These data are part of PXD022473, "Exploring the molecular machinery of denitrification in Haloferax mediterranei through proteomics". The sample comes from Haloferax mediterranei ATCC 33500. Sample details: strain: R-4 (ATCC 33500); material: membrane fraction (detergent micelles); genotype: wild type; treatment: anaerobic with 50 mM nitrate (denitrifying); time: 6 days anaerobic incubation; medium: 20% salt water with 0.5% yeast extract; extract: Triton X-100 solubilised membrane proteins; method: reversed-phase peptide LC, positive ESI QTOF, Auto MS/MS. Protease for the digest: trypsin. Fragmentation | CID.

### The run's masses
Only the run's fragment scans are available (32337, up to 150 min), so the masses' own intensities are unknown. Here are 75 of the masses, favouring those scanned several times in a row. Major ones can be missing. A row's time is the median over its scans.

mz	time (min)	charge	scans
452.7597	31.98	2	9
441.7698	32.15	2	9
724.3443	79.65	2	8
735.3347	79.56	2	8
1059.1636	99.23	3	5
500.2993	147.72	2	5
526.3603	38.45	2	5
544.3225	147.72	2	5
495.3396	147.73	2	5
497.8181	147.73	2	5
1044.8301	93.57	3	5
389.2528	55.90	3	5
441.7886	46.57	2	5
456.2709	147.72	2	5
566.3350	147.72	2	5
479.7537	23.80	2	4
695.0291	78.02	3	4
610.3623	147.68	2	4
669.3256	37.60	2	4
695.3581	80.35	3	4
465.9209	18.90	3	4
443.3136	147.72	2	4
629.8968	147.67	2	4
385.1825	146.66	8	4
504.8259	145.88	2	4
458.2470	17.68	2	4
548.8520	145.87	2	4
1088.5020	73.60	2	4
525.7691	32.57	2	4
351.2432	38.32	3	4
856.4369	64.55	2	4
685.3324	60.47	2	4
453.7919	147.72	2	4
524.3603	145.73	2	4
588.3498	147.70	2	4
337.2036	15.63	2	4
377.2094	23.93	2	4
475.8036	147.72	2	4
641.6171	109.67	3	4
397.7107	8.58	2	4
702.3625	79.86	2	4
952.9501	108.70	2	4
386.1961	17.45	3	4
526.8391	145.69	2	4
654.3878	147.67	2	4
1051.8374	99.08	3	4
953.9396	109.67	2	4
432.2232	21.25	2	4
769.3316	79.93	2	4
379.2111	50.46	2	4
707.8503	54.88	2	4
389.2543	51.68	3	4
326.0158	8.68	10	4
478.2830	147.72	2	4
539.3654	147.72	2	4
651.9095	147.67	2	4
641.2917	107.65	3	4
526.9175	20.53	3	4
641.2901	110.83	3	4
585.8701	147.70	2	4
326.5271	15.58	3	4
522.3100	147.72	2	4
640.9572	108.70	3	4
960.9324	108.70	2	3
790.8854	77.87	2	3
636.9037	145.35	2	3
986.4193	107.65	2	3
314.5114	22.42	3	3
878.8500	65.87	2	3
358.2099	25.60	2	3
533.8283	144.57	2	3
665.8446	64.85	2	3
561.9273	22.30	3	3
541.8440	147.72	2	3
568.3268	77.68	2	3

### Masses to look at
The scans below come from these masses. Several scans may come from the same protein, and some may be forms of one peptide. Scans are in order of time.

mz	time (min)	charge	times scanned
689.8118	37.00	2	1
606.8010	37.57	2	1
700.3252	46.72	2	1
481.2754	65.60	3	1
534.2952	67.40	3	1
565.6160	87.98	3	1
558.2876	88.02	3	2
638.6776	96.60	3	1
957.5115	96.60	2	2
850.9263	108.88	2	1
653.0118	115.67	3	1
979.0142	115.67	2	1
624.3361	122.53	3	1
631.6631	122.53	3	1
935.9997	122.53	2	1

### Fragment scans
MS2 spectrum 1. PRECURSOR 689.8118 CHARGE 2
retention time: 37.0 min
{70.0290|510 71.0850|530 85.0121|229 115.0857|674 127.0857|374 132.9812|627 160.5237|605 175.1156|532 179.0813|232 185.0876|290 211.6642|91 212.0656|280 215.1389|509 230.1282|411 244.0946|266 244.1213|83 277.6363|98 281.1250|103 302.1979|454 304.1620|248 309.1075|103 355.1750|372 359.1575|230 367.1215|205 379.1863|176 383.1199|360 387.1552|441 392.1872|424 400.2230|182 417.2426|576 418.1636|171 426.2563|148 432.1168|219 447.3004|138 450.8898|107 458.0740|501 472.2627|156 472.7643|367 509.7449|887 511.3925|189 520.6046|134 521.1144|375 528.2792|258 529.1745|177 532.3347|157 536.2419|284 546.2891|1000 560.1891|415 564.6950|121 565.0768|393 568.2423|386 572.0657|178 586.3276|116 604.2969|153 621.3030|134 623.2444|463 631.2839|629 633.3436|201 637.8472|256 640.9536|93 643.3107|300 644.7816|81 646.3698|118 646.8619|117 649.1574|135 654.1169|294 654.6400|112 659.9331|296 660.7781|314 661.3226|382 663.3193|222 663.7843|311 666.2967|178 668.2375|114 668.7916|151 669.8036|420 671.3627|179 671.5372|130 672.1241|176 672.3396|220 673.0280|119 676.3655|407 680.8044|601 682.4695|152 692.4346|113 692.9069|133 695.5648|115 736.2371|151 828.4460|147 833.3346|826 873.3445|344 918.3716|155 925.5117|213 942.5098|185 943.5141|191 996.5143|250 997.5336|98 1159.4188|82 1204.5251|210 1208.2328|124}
What each peak is: 175.1156 -> y1, 304.1620 -> y2, 417.2426 -> y3, 546.2891 -> y4, 661.3226 -> y5, 996.5143 -> y8, 383.1199 -> b4, 833.3346 -> b8, 1204.5251 -> b11, 400.2230 -> y3-NH3, 528.2792 -> y4-H2O, 643.3107 -> y5-H2O, 680.8044 -> prec-H2O++
Best candidate: GSTDHVVDELER with a sodium ion in place of a proton (+21.982 Da); the site is not settled
Certainty: 0.90
Source protein: Thermosome, beta subunit (thsB, I3R1P8)

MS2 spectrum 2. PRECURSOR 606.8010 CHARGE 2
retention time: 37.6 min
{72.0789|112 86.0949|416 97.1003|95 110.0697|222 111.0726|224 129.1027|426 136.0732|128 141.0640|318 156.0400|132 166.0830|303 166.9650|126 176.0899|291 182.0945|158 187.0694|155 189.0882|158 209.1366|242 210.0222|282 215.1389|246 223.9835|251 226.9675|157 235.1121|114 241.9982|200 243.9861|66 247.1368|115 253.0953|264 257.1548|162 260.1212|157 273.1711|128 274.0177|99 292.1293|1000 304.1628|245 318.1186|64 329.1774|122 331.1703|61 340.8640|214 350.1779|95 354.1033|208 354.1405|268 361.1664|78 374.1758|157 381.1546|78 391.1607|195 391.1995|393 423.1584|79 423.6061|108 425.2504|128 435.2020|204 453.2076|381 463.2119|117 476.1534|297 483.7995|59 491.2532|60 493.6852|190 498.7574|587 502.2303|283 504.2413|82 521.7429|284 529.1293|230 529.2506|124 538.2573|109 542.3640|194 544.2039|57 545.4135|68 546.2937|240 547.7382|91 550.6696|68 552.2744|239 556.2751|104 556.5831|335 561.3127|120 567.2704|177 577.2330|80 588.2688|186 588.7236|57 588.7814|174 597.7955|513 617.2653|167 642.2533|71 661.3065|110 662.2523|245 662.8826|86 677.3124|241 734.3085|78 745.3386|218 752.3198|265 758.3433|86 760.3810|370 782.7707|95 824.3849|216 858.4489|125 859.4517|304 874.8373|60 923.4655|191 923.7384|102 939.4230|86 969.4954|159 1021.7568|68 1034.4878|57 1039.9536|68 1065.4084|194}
Against scan 1, the neutral mass is about 166.02 Da lighter. The peaks in common include scan 1's y2, y4 and y5.
What each peak is: 304.1628 -> y2, 546.2937 -> y4, 661.3065 -> y5, 760.3810 -> y6, 859.4517 -> y7, 498.7574 -> y8++, 556.2751 -> y9++, 354.1405 -> b3, 453.2076 -> b4, 552.2744 -> b5, 435.2020 -> b4-H2O, 189.0882 -> a2, 597.7955 -> prec-H2O++, 72.0789 -> immonium V, 86.0949 -> immonium L/I, 110.0697 -> immonium H
Best candidate: TDHVVDELER
Certainty: 0.90
Source protein: Thermosome, beta subunit (thsB, I3R1P8)

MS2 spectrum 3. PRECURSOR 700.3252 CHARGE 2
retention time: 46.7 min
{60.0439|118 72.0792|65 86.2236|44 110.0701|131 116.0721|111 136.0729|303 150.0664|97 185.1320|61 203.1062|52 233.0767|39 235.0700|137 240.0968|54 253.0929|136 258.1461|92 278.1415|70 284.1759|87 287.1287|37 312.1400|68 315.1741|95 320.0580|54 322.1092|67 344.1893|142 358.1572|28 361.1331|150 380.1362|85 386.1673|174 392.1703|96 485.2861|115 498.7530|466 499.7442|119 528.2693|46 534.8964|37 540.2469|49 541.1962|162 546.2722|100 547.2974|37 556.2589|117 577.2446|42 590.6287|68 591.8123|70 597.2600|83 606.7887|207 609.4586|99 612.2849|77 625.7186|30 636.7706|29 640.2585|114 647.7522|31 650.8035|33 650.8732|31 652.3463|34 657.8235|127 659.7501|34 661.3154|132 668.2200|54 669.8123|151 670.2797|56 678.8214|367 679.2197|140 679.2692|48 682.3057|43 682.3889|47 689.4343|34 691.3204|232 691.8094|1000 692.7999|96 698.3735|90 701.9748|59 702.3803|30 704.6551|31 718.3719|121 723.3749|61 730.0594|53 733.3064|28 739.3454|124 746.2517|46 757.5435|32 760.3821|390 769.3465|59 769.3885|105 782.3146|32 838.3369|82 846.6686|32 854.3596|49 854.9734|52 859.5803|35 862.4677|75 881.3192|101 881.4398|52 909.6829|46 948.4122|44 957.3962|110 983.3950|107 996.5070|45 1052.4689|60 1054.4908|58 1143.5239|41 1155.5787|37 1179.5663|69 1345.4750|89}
Relative to scan 1, this peptide measures about 21.03 Da heavier. Shared peaks include scan 1's y5 and y8. Shifted by that mass: that scan's b8 to 854.3596.
What each peak is: 661.3154 -> y5, 760.3821 -> y6, 996.5070 -> y8, 498.7530 -> y8++, 556.2589 -> y9++, 606.7887 -> y10++, 541.1962 -> b5, 640.2585 -> b6, 739.3454 -> b7, 854.3596 -> b8, 983.3950 -> b9, 287.1287 -> y2-NH3, 528.2693 -> y4-H2O, 691.3204 -> prec-H2O++, 691.8094 -> prec-NH3++, 358.1572 -> DEL internal, 60.0439 -> immonium S, 72.0792 -> immonium V, 110.0701 -> immonium H
Best candidate: (+43.01)-GSTDHVVDELER
Certainty: 0.80
Source protein: Thermosome, beta subunit (thsB, I3R1P8), if the peptide is right

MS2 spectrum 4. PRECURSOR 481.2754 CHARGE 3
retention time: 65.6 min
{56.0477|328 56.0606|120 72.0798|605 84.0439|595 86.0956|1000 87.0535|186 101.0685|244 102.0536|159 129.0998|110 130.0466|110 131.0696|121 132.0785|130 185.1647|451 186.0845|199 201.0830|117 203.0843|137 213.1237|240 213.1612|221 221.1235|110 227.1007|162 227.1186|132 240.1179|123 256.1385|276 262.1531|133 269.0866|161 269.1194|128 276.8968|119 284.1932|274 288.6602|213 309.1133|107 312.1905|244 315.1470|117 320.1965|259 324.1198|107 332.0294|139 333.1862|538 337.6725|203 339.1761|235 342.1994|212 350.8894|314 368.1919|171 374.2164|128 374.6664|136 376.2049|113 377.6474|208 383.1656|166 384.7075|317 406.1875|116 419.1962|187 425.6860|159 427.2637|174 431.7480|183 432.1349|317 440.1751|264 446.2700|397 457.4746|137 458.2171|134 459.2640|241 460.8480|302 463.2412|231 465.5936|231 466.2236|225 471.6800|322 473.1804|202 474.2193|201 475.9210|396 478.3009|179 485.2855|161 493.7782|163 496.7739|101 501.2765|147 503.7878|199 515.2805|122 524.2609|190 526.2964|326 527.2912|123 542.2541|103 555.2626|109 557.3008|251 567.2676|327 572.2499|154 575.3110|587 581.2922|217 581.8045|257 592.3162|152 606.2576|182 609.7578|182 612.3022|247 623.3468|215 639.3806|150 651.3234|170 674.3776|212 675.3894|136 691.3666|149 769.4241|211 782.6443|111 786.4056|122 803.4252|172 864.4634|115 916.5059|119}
What each peak is: 262.1531 -> y2, 333.1862 -> y3, 446.2700 -> y4, 575.3110 -> y5, 674.3776 -> y6, 803.4252 -> y7, 916.5059 -> y8, 213.1612 -> b2, 284.1932 -> b3, 526.2964 -> b7, 639.3806 -> b8, 557.3008 -> y5-H2O, 786.4056 -> y7-NH3, 185.1647 -> a2, 186.0845 -> AGG internal, 342.1994 -> IEV internal, 72.0798 -> immonium V, 84.0439 -> immonium E-H2O, 86.0956 -> immonium L/I, 102.0536 -> immonium E
Best candidate: VLAGGGAIEVELASR
Certainty: 0.90
Source protein: Thermosome, beta subunit (thsB, I3R1P8)

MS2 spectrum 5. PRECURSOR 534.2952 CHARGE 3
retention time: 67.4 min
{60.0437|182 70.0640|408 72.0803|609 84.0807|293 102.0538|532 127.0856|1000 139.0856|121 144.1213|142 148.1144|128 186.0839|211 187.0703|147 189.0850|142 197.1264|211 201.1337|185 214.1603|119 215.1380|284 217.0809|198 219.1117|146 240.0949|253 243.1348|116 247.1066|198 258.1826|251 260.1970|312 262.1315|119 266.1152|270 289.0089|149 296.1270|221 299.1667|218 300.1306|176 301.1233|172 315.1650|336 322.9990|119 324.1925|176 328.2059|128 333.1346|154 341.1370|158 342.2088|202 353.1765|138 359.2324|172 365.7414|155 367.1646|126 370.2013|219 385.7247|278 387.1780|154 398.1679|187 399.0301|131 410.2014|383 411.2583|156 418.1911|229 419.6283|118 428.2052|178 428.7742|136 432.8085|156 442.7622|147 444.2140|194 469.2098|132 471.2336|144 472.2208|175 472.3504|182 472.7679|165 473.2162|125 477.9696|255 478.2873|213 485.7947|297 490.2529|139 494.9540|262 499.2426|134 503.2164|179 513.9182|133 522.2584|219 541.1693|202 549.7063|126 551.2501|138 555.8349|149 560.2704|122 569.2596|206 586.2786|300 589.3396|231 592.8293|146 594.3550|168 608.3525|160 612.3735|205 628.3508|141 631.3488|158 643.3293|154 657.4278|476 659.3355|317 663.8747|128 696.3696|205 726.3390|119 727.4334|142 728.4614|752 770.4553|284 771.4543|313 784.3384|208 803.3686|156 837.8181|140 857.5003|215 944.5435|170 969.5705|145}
What each peak is: 260.1970 -> y2, 472.3504 -> y4, 657.4278 -> y6, 728.4614 -> y7, 857.5003 -> y8, 944.5435 -> y9, 472.7679 -> y9++, 428.2052 -> b4, 499.2426 -> b5, 586.2786 -> b6, 628.3508 -> y13-NH3++, 663.8747 -> y14-NH3++, 240.0949 -> b2-H2O, 410.2014 -> b4-H2O, 569.2596 -> b6-NH3, 726.3390 -> b8-H2O, 102.0538 -> a1, 299.1667 -> QAV internal, 60.0437 -> immonium S, 72.0803 -> immonium V, 84.0807 -> immonium K-NH3
Best candidate: EQAVASASEAANLVLK
Certainty: 0.90
Source protein: Thermosome, beta subunit (thsB, I3R1P8)

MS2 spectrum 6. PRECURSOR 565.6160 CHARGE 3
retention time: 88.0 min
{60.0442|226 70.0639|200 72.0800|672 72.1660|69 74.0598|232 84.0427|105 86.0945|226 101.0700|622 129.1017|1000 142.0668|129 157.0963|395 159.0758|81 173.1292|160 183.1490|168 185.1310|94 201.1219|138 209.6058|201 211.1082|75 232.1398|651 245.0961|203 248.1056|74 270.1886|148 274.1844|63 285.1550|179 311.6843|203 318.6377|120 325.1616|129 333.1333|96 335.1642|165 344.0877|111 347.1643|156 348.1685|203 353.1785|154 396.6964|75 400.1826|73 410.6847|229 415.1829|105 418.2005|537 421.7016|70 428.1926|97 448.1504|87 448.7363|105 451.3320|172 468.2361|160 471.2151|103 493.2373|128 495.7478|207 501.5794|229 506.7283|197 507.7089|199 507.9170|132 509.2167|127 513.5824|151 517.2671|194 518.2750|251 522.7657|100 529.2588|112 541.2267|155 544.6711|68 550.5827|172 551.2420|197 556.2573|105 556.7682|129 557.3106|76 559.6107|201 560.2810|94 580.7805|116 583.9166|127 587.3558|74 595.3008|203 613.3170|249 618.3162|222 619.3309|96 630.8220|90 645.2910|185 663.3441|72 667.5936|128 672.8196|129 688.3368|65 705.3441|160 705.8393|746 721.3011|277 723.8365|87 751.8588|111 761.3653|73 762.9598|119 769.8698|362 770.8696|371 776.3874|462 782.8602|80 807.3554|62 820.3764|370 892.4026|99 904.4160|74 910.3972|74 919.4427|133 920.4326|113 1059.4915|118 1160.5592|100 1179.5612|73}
What each peak is: 232.1398 -> y2, 347.1643 -> y3, 418.2005 -> y4, 209.6058 -> y4++, 517.2671 -> y5, 618.3162 -> y6, 705.3441 -> y7, 353.1785 -> y7++, 776.3874 -> y8, 556.2573 -> y11++, 705.8393 -> y14++, 769.8698 -> y15++, 513.5824 -> y15+++, 157.0963 -> b2, 285.1550 -> b3, 400.1826 -> b4, 471.2151 -> b5, 721.3011 -> b7, 820.3764 -> b8, 919.4427 -> b9, 761.3653 -> y15-NH3++, 1059.4915 -> b11-H2O, 1160.5592 -> b12-H2O, 129.1017 -> a2, 559.6107 -> prec-H2O+++, 159.0758 -> AS internal, 173.1292 -> TV-CO internal, 201.1219 -> TV internal, 60.0442 -> immonium S, 72.0800 -> immonium V, 74.0598 -> immonium T, 84.0427 -> immonium Q-NH3, 86.0945 -> immonium L/I, 101.0700 -> immonium Q
Best candidate: GVQDALDVVASTVADGR, carrying a sodium ion in place of a proton (+21.982 Da) at an undetermined site
Certainty: 0.90
Source protein: Thermosome, beta subunit (thsB, I3R1P8)

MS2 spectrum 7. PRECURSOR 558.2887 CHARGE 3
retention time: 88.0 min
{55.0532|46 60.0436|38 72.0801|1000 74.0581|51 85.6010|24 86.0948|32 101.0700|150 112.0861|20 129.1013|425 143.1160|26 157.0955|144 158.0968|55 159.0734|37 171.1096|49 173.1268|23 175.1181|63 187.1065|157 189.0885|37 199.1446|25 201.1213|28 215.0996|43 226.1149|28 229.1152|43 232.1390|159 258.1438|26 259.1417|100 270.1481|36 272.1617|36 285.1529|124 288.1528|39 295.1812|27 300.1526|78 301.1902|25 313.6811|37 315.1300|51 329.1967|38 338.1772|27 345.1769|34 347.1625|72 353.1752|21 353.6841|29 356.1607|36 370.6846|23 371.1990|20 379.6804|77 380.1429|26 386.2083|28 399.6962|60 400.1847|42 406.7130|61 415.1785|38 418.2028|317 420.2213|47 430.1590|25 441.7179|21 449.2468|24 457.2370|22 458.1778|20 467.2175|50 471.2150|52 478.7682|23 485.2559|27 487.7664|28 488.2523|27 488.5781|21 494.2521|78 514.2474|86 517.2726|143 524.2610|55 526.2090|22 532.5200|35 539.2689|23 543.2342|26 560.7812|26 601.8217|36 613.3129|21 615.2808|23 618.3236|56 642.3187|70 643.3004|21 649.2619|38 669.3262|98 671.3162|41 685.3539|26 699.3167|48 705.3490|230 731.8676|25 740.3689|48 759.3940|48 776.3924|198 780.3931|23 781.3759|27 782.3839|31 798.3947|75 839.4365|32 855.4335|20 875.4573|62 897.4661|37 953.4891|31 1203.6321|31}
Against scan 6, this peptide measures about 21.98 Da lighter. Recurring here: scan 6's y2, y3, y4, y5, y6, y7, y7++ and y8. Shifted by that mass: scan 6's b8 to 798.3947, b9 to 897.4661.
What each peak is: 175.1181 -> y1, 232.1390 -> y2, 347.1625 -> y3, 418.2028 -> y4, 517.2726 -> y5, 259.1417 -> y5++, 618.3236 -> y6, 705.3490 -> y7, 353.1752 -> y7++, 776.3924 -> y8, 875.4573 -> y9, 487.7664 -> y10++, 601.8217 -> y12++, 157.0955 -> b2, 285.1529 -> b3, 400.1847 -> b4, 471.2150 -> b5, 798.3947 -> b8, 897.4661 -> b9, 478.7682 -> y10-H2O++, 780.3931 -> b8-H2O, 781.3759 -> b8-NH3, 129.1013 -> a2, 173.1268 -> TV-CO internal, 187.1065 -> DV-CO internal, 199.1446 -> VV internal, 201.1213 -> TV internal, 215.0996 -> DV internal, 229.1152 -> LD internal, 258.1438 -> VAS internal, 272.1617 -> TVA internal, 288.1528 -> STV internal, 300.1526 -> DAL internal, 315.1300 -> QDA internal, 415.1785 -> DALD internal, 60.0436 -> immonium S, 72.0801 -> immonium V, 86.0948 -> immonium L/I, 101.0700 -> immonium Q, 112.0861 -> immonium R-NH3
Best candidate: GVQDALDVVASTVADGR
Certainty: 0.99
Source protein: Thermosome, beta subunit (thsB, I3R1P8)

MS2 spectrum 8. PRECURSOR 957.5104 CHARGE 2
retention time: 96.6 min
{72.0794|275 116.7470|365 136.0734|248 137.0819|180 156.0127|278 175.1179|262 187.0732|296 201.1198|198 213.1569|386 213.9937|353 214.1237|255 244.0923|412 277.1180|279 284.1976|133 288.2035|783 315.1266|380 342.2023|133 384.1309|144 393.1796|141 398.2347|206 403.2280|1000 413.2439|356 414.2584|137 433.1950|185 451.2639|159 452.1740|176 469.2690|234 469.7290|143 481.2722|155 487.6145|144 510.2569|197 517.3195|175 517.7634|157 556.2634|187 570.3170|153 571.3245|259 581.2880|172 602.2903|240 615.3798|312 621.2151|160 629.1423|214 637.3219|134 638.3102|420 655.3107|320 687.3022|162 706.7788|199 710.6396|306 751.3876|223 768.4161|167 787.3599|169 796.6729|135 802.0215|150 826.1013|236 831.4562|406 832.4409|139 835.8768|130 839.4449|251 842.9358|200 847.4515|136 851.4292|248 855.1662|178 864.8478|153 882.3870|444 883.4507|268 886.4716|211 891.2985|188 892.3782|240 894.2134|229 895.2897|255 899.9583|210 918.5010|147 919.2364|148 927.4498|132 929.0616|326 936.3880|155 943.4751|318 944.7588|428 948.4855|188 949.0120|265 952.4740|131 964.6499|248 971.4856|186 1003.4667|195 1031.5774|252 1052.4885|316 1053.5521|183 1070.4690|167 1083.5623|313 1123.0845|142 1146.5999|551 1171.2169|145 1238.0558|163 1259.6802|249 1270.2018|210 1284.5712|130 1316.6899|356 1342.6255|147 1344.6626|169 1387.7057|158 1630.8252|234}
What each peak is: 175.1179 -> y1, 288.2035 -> y2, 403.2280 -> y3, 615.3798 -> y5, 831.4562 -> y7, 1031.5774 -> y9, 1146.5999 -> y10, 1259.6802 -> y11, 1316.6899 -> y12, 751.3876 -> y14++, 1630.8252 -> y15, 851.4292 -> y16++, 213.1569 -> b2, 284.1976 -> b3, 413.2439 -> b4, 768.4161 -> b8, 883.4507 -> b9, 1083.5623 -> b11, 842.9358 -> y16-NH3++, 510.2569 -> b5-NH3, 581.2880 -> b6-NH3, 637.3219 -> b7-H2O, 638.3102 -> b7-NH3, 952.4740 -> b10-H2O, 949.0120 -> prec-NH3++, 315.1266 -> AEN internal, 72.0794 -> immonium V
Best candidate: VLAENAGLDSIDTLVDLR
Certainty: 0.99
Source protein: Thermosome, beta subunit (thsB, I3R1P8)

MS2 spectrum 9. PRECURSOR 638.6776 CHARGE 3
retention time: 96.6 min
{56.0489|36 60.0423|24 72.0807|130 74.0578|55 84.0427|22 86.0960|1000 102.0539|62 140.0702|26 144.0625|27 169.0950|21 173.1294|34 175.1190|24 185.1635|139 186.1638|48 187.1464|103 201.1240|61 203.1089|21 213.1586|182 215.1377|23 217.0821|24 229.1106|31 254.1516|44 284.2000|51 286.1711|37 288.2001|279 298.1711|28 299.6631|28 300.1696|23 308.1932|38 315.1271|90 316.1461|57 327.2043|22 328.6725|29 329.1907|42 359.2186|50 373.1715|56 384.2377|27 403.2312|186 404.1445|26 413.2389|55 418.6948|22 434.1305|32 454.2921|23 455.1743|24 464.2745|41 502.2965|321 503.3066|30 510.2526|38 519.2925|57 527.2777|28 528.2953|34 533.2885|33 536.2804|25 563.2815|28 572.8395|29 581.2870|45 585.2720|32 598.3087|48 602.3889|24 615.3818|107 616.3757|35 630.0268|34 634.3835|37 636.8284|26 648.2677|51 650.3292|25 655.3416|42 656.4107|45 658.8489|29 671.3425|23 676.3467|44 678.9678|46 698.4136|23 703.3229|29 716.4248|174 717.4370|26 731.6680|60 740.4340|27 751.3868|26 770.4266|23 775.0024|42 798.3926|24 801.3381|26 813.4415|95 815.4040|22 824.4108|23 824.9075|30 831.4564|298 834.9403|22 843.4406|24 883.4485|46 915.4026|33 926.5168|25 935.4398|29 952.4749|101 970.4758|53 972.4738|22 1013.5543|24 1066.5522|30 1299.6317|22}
Same neutral mass as scan 8, in a different charge state and at about the same time. Recurring here: that scan's b4, b9, y1, y2, y3, y5, y7 and y14++.
What each peak is: 175.1190 -> y1, 288.2001 -> y2, 403.2312 -> y3, 502.2965 -> y4, 615.3818 -> y5, 308.1932 -> y5++, 716.4248 -> y6, 831.4564 -> y7, 658.8489 -> y12++, 751.3868 -> y14++, 213.1586 -> b2, 284.2000 -> b3, 413.2389 -> b4, 527.2777 -> b5, 598.3087 -> b6, 655.3416 -> b7, 883.4485 -> b9, 970.4758 -> b10, 1299.6317 -> b13, 698.4136 -> y6-H2O, 813.4415 -> y7-H2O, 926.5168 -> y8-H2O, 1013.5543 -> y9-H2O, 650.3292 -> y12-NH3++, 510.2526 -> b5-NH3, 581.2870 -> b6-NH3, 952.4749 -> b10-H2O, 1066.5522 -> b11-NH3, 185.1635 -> a2, 173.1294 -> SI-CO internal, 201.1240 -> SI internal, 215.1377 -> TL internal, 217.0821 -> DT internal, 315.1271 -> AEN internal, 316.1461 -> LDS internal, 373.1715 -> GLDS internal, 72.0807 -> immonium V, 84.0427 -> immonium E-H2O, 86.0960 -> immonium L/I, 102.0539 -> immonium E
Best candidate: VLAENAGLDSIDTLVDLR
Certainty: 0.99
Source protein: Thermosome, beta subunit (thsB, I3R1P8)

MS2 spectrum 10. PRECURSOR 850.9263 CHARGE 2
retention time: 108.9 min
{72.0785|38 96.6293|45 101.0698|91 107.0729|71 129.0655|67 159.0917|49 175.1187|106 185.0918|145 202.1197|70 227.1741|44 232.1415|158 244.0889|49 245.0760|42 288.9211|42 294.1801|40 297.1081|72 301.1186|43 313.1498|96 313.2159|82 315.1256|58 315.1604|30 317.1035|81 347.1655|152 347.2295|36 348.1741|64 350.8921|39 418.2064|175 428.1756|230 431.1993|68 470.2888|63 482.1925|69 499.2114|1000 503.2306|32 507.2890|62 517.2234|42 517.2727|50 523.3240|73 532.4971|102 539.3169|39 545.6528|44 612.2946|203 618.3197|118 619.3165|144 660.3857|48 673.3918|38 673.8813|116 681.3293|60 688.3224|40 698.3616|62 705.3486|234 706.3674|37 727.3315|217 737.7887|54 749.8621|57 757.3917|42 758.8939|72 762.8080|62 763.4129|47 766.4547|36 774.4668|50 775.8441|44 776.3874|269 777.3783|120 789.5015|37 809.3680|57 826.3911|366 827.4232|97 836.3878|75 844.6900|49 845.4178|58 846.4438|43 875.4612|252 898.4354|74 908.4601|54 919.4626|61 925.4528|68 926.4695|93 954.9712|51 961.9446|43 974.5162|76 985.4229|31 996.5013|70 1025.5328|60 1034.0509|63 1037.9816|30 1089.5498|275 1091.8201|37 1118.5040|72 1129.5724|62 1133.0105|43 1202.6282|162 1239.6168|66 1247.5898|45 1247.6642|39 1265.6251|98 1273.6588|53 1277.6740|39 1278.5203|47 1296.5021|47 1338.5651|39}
Against scan 7, the neutral mass is about 27.99 Da heavier. The peaks in common include that scan's y2, y3, y4, y5, y6, y7, y8 and y9. Shifted by that mass: scan 7's b2 to 185.0918, b3 to 313.1498, b4 to 428.1756, b5 to 499.2114, b8 to 826.3911.
What each peak is: 175.1187 -> y1, 232.1415 -> y2, 347.1655 -> y3, 418.2064 -> y4, 517.2727 -> y5, 618.3197 -> y6, 705.3486 -> y7, 776.3874 -> y8, 875.4612 -> y9, 974.5162 -> y10, 1089.5498 -> y11, 1202.6282 -> y12, 1273.6588 -> y13, 758.8939 -> y15++, 185.0918 -> b2, 313.1498 -> b3, 428.1756 -> b4, 499.2114 -> b5, 612.2946 -> b6, 727.3315 -> b7, 826.3911 -> b8, 925.4528 -> b9, 996.5013 -> b10, 688.3224 -> y7-NH3, 482.1925 -> b5-NH3, 809.3680 -> b8-NH3, 1265.6251 -> b13-H2O, 72.0785 -> immonium V, 101.0698 -> immonium Q
Best candidate: (+27.99)-GVQDALDVVASTVADGR
Certainty: 0.90
Source protein: Thermosome, beta subunit (thsB, I3R1P8)

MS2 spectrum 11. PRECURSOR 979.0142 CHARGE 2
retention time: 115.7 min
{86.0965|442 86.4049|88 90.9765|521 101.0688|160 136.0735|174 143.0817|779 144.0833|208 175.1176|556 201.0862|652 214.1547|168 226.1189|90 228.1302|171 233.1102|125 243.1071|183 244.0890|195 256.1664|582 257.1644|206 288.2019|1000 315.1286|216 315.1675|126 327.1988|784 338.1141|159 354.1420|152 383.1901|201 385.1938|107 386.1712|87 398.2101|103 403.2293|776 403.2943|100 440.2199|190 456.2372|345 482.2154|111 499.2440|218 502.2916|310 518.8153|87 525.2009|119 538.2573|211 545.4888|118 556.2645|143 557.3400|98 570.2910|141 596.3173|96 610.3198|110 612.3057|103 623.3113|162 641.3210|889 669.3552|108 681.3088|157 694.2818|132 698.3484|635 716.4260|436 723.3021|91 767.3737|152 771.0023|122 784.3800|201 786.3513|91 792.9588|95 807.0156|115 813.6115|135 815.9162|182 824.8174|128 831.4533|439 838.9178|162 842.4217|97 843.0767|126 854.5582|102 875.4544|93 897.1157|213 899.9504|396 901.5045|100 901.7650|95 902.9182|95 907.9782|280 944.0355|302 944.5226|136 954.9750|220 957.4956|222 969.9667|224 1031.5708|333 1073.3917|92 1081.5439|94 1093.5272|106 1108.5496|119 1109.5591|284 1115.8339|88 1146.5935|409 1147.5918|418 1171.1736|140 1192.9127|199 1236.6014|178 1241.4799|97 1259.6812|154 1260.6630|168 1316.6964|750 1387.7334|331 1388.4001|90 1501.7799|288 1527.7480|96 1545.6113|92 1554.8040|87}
Relative to scan 9, the neutral mass is about 43.00 Da heavier. The peaks in common include that scan's y1, y2, y3, y4, y6 and y7. Moved by the same mass: that scan's b2 to 256.1664, b3 to 327.1988, b4 to 456.2372, b5 to 570.2910, b6 to 641.3210.
What each peak is: 175.1176 -> y1, 288.2019 -> y2, 403.2293 -> y3, 502.2916 -> y4, 716.4260 -> y6, 831.4533 -> y7, 944.5226 -> y8, 1031.5708 -> y9, 1146.5935 -> y10, 1259.6812 -> y11, 1316.6964 -> y12, 1387.7334 -> y13, 1501.7799 -> y14, 815.9162 -> y15++, 907.9782 -> y17++, 143.0817 -> b1, 256.1664 -> b2, 327.1988 -> b3, 456.2372 -> b4, 570.2910 -> b5, 641.3210 -> b6, 698.3484 -> b7, 1554.8040 -> b15, 842.4217 -> y16-H2O++, 623.3113 -> b6-H2O, 681.3088 -> b7-NH3, 1108.5496 -> b11-H2O, 1109.5591 -> b11-NH3, 201.0862 -> AE internal, 243.1071 -> NAG internal, 315.1286 -> AEN internal, 86.0965 -> immonium L/I, 144.0833 -> b1 13C, 1147.5918 -> y10 13C
Best candidate: (+43.01)-VLAENAGLDSIDTLVDLR
Certainty: 0.90
Source protein: Thermosome, beta subunit (thsB, I3R1P8)

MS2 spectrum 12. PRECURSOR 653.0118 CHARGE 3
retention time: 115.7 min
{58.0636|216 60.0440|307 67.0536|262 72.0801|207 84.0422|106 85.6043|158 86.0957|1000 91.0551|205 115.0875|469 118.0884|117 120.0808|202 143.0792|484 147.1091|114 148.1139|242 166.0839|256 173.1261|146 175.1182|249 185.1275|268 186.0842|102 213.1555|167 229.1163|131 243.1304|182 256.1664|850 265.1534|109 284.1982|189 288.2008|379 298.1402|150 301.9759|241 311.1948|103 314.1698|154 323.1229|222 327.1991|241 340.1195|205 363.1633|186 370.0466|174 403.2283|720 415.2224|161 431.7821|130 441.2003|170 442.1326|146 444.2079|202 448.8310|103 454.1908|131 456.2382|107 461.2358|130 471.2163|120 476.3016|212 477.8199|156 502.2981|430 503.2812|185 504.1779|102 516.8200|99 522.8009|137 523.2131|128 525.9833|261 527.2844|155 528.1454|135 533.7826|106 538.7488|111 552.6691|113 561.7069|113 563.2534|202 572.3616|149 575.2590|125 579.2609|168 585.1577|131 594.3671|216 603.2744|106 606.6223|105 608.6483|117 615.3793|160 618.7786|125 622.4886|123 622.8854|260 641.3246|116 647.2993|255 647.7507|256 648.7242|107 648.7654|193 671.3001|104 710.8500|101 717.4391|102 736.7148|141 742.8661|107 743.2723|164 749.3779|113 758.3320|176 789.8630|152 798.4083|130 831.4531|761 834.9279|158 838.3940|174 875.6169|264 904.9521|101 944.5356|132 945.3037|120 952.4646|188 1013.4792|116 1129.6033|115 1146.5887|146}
The same neutral mass as scan 11, at another charge and at about the same time. The peaks in common include that scan's b6, y1, y2, y3, y4, y7, y8 and y10.
What each peak is: 175.1182 -> y1, 288.2008 -> y2, 403.2283 -> y3, 502.2981 -> y4, 615.3793 -> y5, 831.4531 -> y7, 944.5356 -> y8, 1146.5887 -> y10, 143.0792 -> b1, 256.1664 -> b2, 327.1991 -> b3, 456.2382 -> b4, 641.3246 -> b6, 1013.4792 -> b10, 742.8661 -> y14-NH3++, 115.0875 -> a1, 314.1698 -> LAE internal, 60.0440 -> immonium S, 72.0801 -> immonium V, 86.0957 -> immonium L/I
Best candidate: (+43.01)-VLAENAGLDSIDTLVDLR
Certainty: 0.85
Source protein: Thermosome, beta subunit (thsB, I3R1P8)

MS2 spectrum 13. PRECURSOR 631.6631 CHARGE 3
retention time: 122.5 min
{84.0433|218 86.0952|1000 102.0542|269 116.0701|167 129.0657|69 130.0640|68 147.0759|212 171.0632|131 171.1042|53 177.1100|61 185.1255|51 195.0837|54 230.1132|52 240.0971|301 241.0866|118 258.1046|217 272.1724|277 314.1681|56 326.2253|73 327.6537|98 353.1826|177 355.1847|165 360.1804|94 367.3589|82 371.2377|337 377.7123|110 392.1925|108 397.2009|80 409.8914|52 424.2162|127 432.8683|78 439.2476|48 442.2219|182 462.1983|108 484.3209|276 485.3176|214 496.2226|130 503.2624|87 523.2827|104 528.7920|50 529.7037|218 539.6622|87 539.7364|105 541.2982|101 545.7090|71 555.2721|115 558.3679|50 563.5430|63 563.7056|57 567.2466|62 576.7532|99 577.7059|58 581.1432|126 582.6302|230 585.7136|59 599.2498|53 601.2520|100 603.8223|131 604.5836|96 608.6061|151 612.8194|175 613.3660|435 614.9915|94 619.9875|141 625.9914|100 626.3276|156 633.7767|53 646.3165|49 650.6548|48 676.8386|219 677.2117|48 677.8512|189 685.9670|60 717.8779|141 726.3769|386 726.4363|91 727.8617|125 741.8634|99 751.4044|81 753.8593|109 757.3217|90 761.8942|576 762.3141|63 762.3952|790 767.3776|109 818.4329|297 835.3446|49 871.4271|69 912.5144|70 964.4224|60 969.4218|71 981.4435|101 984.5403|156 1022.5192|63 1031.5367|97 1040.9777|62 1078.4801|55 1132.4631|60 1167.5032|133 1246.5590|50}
What each peak is: 272.1724 -> y2, 371.2377 -> y3, 484.3209 -> y4, 613.3660 -> y5, 726.4363 -> y6, 503.2624 -> y9++, 676.8386 -> y12++, 726.3769 -> y13++, 761.8942 -> y14++, 818.4329 -> y15++, 258.1046 -> b2, 442.2219 -> b4, 541.2982 -> b5, 1167.5032 -> b11, 717.8779 -> y13-NH3++, 240.0971 -> b2-H2O, 241.0866 -> b2-NH3, 353.1826 -> b3-H2O, 424.2162 -> b4-H2O, 523.2827 -> b5-H2O, 871.4271 -> b8-NH3, 1078.4801 -> b10-H2O, 102.0542 -> a1, 230.1132 -> a2, 625.9914 -> prec-NH3+++, 185.1255 -> LA internal, 314.1681 -> ALE internal, 84.0433 -> immonium E-H2O, 86.0952 -> immonium L/I, 626.3276 -> prec-NH3+++ 13C, 762.3952 -> y14++ 13C
Best candidate: EQLAVEAFADALELVPR + a sodium ion in place of a proton (+21.982 Da) (site open)
Certainty: 0.90
Source protein: Thermosome, beta subunit (thsB, I3R1P8)

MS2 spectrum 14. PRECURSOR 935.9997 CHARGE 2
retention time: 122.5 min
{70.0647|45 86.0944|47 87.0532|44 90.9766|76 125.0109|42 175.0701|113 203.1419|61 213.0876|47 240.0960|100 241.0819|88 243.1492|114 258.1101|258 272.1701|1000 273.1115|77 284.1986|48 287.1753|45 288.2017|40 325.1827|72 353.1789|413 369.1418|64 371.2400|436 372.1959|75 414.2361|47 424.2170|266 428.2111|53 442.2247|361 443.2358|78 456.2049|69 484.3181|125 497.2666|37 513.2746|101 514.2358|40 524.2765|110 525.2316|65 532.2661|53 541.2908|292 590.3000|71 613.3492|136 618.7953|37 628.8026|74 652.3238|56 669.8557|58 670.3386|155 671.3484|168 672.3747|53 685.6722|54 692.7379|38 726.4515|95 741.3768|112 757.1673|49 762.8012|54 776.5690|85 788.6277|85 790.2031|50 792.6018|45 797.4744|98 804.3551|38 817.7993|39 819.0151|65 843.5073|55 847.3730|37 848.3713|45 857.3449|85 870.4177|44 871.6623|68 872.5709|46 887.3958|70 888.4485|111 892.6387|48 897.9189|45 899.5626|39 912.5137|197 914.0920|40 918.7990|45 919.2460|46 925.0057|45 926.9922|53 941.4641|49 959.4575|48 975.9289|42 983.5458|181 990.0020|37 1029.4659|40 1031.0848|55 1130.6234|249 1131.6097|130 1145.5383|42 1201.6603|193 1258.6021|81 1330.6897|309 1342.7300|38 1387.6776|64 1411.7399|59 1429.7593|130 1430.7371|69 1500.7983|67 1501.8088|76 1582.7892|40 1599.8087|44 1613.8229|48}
Against scan 13, the neutral mass is about 21.98 Da lighter. Recurring here: scan 13's b2, b4, b5, y2, y3, y4 and y6. Shifted by that mass: that scan's b11 to 1145.5383.
What each peak is: 272.1701 -> y2, 371.2400 -> y3, 484.3181 -> y4, 726.4515 -> y6, 797.4744 -> y7, 912.5137 -> y8, 983.5458 -> y9, 1130.6234 -> y10, 1201.6603 -> y11, 1330.6897 -> y12, 1429.7593 -> y13, 1500.7983 -> y14, 258.1101 -> b2, 442.2247 -> b4, 541.2908 -> b5, 670.3386 -> b6, 741.3768 -> b7, 888.4485 -> b8, 1145.5383 -> b11, 1387.6776 -> b13, 1599.8087 -> b15, 1411.7399 -> y13-H2O, 240.0960 -> b2-H2O, 241.0819 -> b2-NH3, 353.1789 -> b3-H2O, 424.2170 -> b4-H2O, 524.2765 -> b5-NH3, 652.3238 -> b6-H2O, 941.4641 -> b9-H2O, 1582.7892 -> b15-NH3, 414.2361 -> a4, 926.9922 -> prec-H2O++, 70.0647 -> immonium P, 86.0944 -> immonium L/I, 1501.8088 -> y14 13C
Best candidate: EQLAVEAFADALELVPR
Certainty: 0.99
Source protein: Thermosome, beta subunit (thsB, I3R1P8)

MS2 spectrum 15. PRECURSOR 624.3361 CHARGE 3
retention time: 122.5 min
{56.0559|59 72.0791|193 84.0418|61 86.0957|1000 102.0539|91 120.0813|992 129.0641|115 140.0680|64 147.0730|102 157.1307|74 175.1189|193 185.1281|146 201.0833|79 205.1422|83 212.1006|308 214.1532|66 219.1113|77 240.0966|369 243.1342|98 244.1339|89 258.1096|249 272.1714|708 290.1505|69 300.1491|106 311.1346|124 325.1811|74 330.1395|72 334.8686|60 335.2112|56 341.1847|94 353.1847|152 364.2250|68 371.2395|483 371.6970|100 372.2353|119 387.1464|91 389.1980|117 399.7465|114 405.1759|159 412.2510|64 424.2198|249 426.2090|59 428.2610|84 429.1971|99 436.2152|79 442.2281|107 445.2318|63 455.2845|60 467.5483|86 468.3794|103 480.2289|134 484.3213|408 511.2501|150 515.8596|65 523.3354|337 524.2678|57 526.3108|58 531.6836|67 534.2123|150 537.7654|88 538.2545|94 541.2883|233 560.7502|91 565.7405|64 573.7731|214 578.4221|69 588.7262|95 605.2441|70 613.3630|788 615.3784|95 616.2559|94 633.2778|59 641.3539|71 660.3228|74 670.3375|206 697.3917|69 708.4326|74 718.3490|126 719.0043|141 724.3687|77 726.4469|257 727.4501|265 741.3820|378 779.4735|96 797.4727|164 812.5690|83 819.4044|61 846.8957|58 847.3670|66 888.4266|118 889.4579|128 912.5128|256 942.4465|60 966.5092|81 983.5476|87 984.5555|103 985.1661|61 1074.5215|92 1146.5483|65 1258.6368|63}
The same neutral mass as scan 14, in a different charge state and at about the same time. The peaks in common include that scan's b7, y2, y3, y4, y6, y7, y8 and y9.
What each peak is: 175.1189 -> y1, 272.1714 -> y2, 371.2395 -> y3, 484.3213 -> y4, 613.3630 -> y5, 726.4469 -> y6, 797.4727 -> y7, 912.5128 -> y8, 983.5476 -> y9, 258.1096 -> b2, 442.2281 -> b4, 541.2883 -> b5, 670.3375 -> b6, 741.3820 -> b7, 1074.5215 -> b10, 1258.6368 -> b12, 708.4326 -> y6-H2O, 779.4735 -> y7-H2O, 966.5092 -> y9-NH3, 240.0966 -> b2-H2O, 353.1847 -> b3-H2O, 424.2198 -> b4-H2O, 524.2678 -> b5-NH3, 942.4465 -> b9-NH3, 102.0539 -> a1, 185.1281 -> LA internal, 219.1113 -> AF internal, 243.1342 -> LE internal, 290.1505 -> AFA internal, 405.1759 -> AFAD internal, 412.2510 -> QLAV internal, 429.1971 -> DALE internal, 455.2845 -> LELV internal, 72.0791 -> immonium V, 86.0957 -> immonium L/I, 120.0813 -> immonium F, 984.5555 -> y9 13C
Best candidate: EQLAVEAFADALELVPR
Certainty: 0.99
Source protein: Thermosome, beta subunit (thsB, I3R1P8)

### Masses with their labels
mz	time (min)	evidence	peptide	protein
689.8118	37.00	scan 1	GSTDHVVDELER plus a sodium ion in place of a proton (+21.982 Da), site not determined	thsB
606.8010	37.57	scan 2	TDHVVDELER	thsB
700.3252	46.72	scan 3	(+43.01)-GSTDHVVDELER (uncertain)	thsB, if the peptide is right
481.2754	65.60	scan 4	VLAGGGAIEVELASR	thsB
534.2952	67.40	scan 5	EQAVASASEAANLVLK	thsB
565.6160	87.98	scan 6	GVQDALDVVASTVADGR plus a sodium ion in place of a proton (+21.982 Da), site not determined	thsB
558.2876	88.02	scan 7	GVQDALDVVASTVADGR	thsB
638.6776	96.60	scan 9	VLAENAGLDSIDTLVDLR	thsB
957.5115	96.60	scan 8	VLAENAGLDSIDTLVDLR	thsB
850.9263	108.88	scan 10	(+27.99)-GVQDALDVVASTVADGR	thsB
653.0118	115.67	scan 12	(+43.01)-VLAENAGLDSIDTLVDLR	thsB
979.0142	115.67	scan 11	(+43.01)-VLAENAGLDSIDTLVDLR	thsB
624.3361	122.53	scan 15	EQLAVEAFADALELVPR	thsB
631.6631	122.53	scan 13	EQLAVEAFADALELVPR with a sodium ion in place of a proton (+21.982 Da); the site is not settled	thsB
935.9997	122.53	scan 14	EQLAVEAFADALELVPR	thsB

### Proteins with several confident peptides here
- Scans 1, 2, 4, 5, 6, 7, 8, 9, 10, 11, 12, 13, 14 and 15: 7 peptides of Thermosome, beta subunit (thsB, I3R1P8). These scans cover residues 379-422, 434-468 and 503-518 of its 554 residues. Scan 3 may belong here too.